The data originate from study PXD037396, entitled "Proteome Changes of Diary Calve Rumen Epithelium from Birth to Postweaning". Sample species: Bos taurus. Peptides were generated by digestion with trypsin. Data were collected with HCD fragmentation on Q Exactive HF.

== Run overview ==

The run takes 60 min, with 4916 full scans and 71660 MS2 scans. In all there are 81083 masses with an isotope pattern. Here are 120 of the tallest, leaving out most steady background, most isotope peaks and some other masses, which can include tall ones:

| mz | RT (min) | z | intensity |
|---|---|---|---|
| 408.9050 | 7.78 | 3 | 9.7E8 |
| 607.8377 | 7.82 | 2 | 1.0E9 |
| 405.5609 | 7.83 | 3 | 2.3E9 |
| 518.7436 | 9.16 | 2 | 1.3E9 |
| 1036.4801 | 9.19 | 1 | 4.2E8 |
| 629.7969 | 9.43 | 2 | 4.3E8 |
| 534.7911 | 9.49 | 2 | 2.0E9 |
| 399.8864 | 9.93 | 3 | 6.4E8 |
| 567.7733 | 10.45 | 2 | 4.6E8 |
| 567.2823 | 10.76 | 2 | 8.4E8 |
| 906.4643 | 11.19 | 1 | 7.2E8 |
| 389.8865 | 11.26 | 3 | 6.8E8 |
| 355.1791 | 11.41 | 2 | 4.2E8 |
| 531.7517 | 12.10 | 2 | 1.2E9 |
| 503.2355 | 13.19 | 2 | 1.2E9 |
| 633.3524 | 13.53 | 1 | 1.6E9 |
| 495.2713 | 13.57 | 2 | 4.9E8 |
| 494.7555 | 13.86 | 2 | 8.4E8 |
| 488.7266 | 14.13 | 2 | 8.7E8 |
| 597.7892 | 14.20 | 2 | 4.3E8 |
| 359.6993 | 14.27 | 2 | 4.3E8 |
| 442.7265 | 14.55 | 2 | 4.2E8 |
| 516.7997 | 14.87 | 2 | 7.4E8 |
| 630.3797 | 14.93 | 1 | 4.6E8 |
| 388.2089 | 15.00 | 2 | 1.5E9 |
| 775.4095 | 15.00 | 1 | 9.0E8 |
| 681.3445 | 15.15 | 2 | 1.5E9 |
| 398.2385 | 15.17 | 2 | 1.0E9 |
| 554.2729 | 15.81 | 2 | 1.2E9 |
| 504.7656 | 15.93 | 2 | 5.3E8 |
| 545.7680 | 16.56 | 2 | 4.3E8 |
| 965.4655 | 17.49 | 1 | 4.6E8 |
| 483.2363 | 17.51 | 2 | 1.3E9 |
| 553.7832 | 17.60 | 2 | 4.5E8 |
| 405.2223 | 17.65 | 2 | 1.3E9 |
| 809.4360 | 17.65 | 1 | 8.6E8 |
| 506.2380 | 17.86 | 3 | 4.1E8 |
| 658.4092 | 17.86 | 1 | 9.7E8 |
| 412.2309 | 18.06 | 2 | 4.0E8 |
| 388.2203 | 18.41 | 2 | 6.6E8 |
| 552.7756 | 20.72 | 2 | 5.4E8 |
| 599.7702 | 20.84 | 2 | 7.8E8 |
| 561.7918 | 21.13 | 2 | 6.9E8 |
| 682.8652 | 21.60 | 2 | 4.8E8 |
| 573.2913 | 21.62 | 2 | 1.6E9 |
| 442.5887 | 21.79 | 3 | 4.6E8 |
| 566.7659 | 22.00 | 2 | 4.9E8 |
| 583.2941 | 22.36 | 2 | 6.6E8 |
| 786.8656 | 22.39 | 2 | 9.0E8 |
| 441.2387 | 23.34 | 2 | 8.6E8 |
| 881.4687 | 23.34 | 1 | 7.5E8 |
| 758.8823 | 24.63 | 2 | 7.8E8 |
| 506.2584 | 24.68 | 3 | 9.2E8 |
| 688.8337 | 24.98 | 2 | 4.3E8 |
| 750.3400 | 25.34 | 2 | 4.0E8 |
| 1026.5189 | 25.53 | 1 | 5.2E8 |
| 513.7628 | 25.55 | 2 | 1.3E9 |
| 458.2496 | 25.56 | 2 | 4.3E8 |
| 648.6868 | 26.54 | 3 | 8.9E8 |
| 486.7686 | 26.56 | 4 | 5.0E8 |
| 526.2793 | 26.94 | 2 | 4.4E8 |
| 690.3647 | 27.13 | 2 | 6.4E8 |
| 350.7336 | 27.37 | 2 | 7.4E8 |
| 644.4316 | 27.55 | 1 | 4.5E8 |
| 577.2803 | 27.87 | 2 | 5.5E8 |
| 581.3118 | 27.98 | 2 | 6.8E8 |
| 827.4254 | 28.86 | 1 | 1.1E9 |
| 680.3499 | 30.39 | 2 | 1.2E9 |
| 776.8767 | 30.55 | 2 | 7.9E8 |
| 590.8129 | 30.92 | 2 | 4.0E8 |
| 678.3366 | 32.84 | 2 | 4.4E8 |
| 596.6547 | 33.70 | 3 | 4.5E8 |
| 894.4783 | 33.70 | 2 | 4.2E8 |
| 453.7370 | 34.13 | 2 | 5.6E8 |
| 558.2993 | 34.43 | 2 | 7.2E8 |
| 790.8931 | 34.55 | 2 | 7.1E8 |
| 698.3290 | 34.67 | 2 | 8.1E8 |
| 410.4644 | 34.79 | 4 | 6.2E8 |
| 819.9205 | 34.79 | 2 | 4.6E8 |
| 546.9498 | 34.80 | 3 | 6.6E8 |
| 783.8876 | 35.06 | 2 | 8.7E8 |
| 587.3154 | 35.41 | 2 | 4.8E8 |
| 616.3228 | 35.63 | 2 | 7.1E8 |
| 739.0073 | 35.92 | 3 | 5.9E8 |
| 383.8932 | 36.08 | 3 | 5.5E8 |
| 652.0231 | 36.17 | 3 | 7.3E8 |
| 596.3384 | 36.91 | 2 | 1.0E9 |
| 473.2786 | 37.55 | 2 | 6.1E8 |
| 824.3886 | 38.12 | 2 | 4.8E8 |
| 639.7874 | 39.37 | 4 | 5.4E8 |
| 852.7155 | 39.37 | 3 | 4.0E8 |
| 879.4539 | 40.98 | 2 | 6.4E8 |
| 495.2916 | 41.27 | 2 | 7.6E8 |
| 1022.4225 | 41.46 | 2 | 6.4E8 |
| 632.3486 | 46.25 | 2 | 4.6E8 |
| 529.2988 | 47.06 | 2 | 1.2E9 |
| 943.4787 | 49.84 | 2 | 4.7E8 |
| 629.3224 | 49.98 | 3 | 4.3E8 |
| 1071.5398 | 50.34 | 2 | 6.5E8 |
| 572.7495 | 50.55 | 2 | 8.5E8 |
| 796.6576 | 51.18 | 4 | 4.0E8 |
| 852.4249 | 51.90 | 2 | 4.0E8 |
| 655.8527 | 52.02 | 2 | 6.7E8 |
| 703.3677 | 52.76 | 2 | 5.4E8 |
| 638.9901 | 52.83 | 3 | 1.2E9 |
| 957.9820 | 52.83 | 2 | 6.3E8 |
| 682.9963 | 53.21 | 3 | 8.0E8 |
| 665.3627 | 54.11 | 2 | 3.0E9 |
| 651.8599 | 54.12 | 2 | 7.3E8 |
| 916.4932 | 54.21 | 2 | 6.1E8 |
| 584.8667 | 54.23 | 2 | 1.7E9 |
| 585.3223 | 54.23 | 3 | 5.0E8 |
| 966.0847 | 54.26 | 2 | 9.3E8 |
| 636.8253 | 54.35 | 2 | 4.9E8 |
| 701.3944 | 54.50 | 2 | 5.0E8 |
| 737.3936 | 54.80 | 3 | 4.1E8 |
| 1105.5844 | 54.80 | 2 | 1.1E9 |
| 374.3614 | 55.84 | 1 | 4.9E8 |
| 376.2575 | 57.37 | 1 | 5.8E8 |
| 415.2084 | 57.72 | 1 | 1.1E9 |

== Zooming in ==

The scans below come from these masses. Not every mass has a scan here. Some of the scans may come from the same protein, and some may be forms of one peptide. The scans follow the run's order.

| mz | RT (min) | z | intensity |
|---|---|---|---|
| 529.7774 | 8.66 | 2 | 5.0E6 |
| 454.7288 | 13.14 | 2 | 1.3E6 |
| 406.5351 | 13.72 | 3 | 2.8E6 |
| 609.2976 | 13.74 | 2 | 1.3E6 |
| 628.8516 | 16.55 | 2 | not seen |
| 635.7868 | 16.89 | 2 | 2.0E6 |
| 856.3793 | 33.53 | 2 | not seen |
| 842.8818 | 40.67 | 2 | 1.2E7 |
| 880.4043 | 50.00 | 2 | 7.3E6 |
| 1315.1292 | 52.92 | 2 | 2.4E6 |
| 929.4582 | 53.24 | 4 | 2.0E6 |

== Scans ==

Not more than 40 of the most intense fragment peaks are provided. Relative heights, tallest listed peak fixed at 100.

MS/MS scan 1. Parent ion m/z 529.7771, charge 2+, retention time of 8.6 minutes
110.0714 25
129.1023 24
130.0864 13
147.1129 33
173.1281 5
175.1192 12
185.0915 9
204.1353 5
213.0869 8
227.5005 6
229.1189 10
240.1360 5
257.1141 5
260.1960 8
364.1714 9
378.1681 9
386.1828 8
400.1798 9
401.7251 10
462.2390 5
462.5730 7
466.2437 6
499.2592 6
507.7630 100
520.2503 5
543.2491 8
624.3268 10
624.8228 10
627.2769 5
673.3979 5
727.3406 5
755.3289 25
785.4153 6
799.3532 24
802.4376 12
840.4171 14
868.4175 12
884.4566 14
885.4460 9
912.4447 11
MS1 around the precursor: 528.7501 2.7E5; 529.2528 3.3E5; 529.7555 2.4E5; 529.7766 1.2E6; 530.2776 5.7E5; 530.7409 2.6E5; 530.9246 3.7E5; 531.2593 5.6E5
Sequence: QPERC[Carbamidomethyl]QIK [60%]
Protein: PHD finger protein 3 (PHF3, A0AAA9T2E9), if the peptide is right
Peak labels: y1+ = 147.11; b6+ = 799.35; y1-H2O+ = 129.10; y1-NH3+ = 130.09; b7+ = 912.44; b6++ = 400.18; y2+ = 260.20

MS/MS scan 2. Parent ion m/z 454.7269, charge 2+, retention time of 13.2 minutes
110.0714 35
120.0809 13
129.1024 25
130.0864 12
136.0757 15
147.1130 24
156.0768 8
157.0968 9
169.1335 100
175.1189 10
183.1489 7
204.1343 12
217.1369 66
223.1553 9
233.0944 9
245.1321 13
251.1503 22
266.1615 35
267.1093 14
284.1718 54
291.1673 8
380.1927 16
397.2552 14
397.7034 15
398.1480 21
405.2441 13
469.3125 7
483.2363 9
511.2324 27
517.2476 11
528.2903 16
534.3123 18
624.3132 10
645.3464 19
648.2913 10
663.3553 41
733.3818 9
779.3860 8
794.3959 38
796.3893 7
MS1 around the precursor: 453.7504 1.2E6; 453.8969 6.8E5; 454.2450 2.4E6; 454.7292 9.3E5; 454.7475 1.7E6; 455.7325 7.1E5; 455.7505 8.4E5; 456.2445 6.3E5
Sequence: HELMHNK [85%]
Protein: PHD finger protein 3 (PHF3, A0AAA9T2E9)
Peak labels: imm. H = 110.07; b4+ = 511.23; y1-H2O+ = 129.10; y1+ = 147.11; b3+ = 380.19; b2+ = 267.11; y1-NH3+ = 130.09; b5+ = 648.29; a4+ = 483.24

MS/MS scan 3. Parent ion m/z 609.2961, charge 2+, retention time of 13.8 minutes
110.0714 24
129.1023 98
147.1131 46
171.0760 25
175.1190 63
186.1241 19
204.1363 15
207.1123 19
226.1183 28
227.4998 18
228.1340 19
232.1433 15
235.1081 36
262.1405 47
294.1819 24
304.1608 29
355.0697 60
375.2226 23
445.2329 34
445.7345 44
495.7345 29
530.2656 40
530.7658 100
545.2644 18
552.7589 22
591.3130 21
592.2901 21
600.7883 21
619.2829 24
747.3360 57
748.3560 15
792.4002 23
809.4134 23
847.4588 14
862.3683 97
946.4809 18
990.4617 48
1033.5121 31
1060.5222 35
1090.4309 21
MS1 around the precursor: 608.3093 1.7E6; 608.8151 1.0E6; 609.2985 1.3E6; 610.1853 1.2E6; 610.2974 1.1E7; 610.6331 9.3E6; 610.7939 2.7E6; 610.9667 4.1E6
Sequence: LNKDQWEER [99%]
Protein: Moesin (MSN, Q2HJ49)
Peak labels: y6+ = 862.37; y1+ = 175.12; y5+ = 747.34; y7+ = 990.46; y7++ = 495.73; y2+ = 304.16; y4+ = 619.28; y8++ = 552.76; precursor-NH3++ = 600.79; b2+ = 228.13

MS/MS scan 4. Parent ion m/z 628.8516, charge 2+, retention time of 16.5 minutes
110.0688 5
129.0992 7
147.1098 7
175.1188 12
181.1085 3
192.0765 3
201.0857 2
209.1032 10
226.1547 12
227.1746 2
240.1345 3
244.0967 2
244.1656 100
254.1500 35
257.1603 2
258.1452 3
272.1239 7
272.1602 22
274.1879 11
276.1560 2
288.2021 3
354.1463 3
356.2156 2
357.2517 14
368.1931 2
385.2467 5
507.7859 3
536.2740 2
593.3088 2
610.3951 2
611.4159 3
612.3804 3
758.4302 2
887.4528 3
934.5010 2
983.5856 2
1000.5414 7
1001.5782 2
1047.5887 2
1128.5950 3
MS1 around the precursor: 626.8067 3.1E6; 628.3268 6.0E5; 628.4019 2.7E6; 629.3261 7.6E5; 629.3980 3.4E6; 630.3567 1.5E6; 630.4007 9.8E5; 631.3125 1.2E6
Sequence: KQLEAEAQALR [90%]
Protein: Pre-B-cell leukemia transcription factor-interacting protein 1 (PBXIP1, A6QLY7)
Peak labels: y1+ = 175.12; y9+ = 1000.54; y8+ = 887.45; b2-NH3+ = 240.13; y10+ = 1128.60; y2+ = 288.20; b2+ = 257.16

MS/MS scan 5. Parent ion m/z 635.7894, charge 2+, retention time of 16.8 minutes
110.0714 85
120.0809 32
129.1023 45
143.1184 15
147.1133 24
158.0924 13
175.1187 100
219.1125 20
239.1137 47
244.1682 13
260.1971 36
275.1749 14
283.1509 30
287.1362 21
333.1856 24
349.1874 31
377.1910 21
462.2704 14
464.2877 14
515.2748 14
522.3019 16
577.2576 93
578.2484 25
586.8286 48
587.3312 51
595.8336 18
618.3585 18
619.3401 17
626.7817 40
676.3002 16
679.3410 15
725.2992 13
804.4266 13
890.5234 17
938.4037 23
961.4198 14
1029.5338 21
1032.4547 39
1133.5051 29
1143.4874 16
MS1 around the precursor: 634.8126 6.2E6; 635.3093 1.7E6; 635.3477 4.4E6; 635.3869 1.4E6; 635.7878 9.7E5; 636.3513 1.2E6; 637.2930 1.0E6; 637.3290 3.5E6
Sequence: unassigned

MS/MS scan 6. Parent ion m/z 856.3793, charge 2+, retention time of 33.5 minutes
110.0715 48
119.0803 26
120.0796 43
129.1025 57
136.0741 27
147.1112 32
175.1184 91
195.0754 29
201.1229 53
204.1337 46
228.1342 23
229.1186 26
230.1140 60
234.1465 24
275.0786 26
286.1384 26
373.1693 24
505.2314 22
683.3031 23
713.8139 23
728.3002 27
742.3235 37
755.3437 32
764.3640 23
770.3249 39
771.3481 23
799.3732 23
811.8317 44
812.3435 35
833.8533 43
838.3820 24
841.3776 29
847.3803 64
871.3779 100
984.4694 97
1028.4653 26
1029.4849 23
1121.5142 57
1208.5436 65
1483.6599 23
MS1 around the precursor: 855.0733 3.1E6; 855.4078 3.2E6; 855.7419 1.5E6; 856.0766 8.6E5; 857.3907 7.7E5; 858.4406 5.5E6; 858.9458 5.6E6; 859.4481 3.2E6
Sequence: DLGSMSHLTSYETDR [99%]
Protein: Ubiquinone biosynthesis monooxygenase COQ6, mitochondrial (COQ6, Q2KIL4)
Peak labels: y7+ = 871.38; y8+ = 984.47; y1+ = 175.12; y10+ = 1208.54; precursor-H2O++ = 847.38; y9+ = 1121.51; a2+ = 201.12; imm. H = 110.07; y6+ = 770.32; y13++ = 742.32; b8+ = 841.38; b7+ = 728.30; imm. Y = 136.07; b3+ = 286.14; b2+ = 229.12; b4+ = 373.17; y13+ = 1483.66; b10+ = 1029.48; y12++ = 713.81; y5+ = 683.30

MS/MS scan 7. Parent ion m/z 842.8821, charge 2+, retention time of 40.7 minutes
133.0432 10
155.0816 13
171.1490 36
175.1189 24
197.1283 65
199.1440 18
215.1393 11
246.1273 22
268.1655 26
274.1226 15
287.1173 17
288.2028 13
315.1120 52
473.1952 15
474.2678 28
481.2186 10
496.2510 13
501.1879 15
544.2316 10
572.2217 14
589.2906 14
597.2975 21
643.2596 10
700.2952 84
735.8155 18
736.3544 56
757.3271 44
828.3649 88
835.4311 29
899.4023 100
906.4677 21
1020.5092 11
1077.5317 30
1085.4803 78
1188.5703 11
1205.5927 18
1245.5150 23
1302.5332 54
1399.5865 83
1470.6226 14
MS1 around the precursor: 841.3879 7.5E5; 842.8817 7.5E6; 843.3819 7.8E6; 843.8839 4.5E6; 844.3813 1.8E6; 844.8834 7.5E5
Sequence: LTAPGC[Carbamidomethyl]WAAC[Carbamidomethyl]TSFSR [99%]
Protein: Proteolipid protein 2 (PLP2, Q6Y1E2)
Peak labels: y8+ = 899.40; y7+ = 828.36; y12++ = 700.30; y12+ = 1399.59; y9+ = 1085.48; b2-H2O+ = 197.13; y11+ = 1302.53; internal PGC[Carbamidomethyl] = 315.11; y6+ = 757.33; b3-H2O+ = 268.17; y1+ = 175.12; y10+ = 1245.52; y5+ = 597.30; y13++ = 735.82; internal PGC[Carbamidomethyl]W = 501.19; y13+ = 1470.62; internal PG = 155.08; y4+ = 496.25; b2+ = 215.14; imm. C(cam) = 133.04; y11-NH3++ = 643.26

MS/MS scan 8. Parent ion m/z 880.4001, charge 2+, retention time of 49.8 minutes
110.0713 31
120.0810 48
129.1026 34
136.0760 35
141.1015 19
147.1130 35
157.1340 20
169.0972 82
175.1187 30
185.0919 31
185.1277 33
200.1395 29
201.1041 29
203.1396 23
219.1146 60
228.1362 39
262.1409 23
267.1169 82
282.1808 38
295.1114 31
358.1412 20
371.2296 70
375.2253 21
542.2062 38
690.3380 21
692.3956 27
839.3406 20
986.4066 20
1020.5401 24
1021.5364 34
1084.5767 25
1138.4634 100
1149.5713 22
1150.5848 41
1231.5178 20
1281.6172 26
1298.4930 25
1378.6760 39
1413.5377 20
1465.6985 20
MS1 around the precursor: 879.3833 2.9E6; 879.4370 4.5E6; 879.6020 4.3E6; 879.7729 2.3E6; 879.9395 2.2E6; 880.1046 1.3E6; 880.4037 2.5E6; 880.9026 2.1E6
Sequence: YMSPMEAQ[Deamidated]EFGILDK [90%]
Protein: ATP-dependent Clp protease proteolytic subunit, mitochondrial (CLPP, Q2KHU4)
Peak labels: a2+ = 267.12; imm. F = 120.08; y10+ = 1150.58; y12+ = 1378.68; y1+ = 147.11; imm. Y = 136.08; y1-H2O+ = 129.10; y9+ = 1021.54; b2+ = 295.11; y6+ = 692.40; y11+ = 1281.62; y2+ = 262.14; y3+ = 375.23; y13+ = 1465.70

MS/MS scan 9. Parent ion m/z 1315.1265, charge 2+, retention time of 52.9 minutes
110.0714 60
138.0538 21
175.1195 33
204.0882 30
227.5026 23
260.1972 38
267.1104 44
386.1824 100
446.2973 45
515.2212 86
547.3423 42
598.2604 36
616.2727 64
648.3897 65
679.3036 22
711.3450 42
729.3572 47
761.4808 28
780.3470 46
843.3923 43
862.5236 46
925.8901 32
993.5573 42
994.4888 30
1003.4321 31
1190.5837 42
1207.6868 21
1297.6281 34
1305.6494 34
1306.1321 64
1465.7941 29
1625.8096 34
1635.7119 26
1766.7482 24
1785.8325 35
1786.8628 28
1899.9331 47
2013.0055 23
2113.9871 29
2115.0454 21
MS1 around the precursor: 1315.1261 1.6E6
Sequence: TFHETLNC[Carbamidomethyl]C[Carbamidomethyl]GSNTLMTLTTSVLK picked at isotope +1 [99%]
Protein: CD81 antigen (CD81, Q3ZCD0)
Peak labels: b3+ = 386.18; b4+ = 515.22; y6+ = 648.39; precursor-NH3++ = 1306.13; b5+ = 616.27; imm. H = 110.07; y17+ = 1899.93; b6+ = 729.36; y8+ = 862.52; y4+ = 446.30; internal HE = 267.11; b7+ = 843.39; y5+ = 547.34; y9+ = 993.56; b6-H2O+ = 711.35; y21++ = 1190.58; y2+ = 260.20; b5-H2O+ = 598.26; y16+ = 1785.83; y15+ = 1625.81; b16-NH3++ = 925.89; b8+ = 1003.43; y14+ = 1465.79; y19+ = 2113.99; y7+ = 761.48; b14+ = 1635.71; b15+ = 1766.75; y18+ = 2013.01; y11+ = 1207.69

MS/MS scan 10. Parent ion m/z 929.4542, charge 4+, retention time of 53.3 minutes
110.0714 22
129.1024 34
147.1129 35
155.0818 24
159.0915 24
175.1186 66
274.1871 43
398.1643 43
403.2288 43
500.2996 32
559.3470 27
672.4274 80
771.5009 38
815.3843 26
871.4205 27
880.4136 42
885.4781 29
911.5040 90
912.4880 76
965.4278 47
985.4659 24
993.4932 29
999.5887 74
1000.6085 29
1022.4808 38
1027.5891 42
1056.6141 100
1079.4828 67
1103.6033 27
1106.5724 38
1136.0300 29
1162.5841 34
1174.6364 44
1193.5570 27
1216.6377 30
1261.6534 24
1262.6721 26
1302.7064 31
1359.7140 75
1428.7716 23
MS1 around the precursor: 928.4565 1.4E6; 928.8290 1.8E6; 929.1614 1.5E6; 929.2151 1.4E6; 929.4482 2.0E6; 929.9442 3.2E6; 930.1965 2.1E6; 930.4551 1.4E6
Sequence: WDPDKTGDKPHMQTYEIDLNNC[Carbamidomethyl]GPMVLDALIK [90%]
Protein: Succinate dehydrogenase [ubiquinone] iron-sulfur subunit, mitochondrial (SDHB, Q3T189)
Peak labels: y10+ = 1056.61; y6+ = 672.43; y9+ = 999.59; b18++ = 1079.48; b16++ = 965.43; y7+ = 771.50; y1+ = 147.11; y1-H2O+ = 129.10; y9++ = 500.30; y11+ = 1216.64; b19++ = 1136.03; y5+ = 559.35; imm. W = 159.09; imm. H = 110.07

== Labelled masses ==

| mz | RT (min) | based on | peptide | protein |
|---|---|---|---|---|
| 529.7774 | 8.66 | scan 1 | QPERC[Carbamidomethyl]QIK (uncertain) | PHF3, if the peptide is right |
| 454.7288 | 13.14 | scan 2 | HELMHNK | PHF3 |
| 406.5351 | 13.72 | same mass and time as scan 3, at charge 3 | LNKDQWEER | MSN |
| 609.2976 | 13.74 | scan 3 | LNKDQWEER | MSN |
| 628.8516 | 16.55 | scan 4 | KQLEAEAQALR | PBXIP1 |
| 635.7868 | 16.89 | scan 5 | not assigned | - |
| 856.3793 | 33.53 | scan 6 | DLGSMSHLTSYETDR | COQ6 |
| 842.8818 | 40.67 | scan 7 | LTAPGC[Carbamidomethyl]WAAC[Carbamidomethyl]TSFSR | PLP2 |
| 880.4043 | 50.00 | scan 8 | YMSPMEAQ[Deamidated]EFGILDK | CLPP |
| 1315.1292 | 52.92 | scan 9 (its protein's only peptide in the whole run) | TFHETLNC[Carbamidomethyl]C[Carbamidomethyl]GSNTLMTLTTSVLK picked at isotope +1 | CD81 (rests on one peptide) |
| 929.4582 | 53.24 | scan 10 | WDPDKTGDKPHMQTYEIDLNNC[Carbamidomethyl]GPMVLDALIK | SDHB |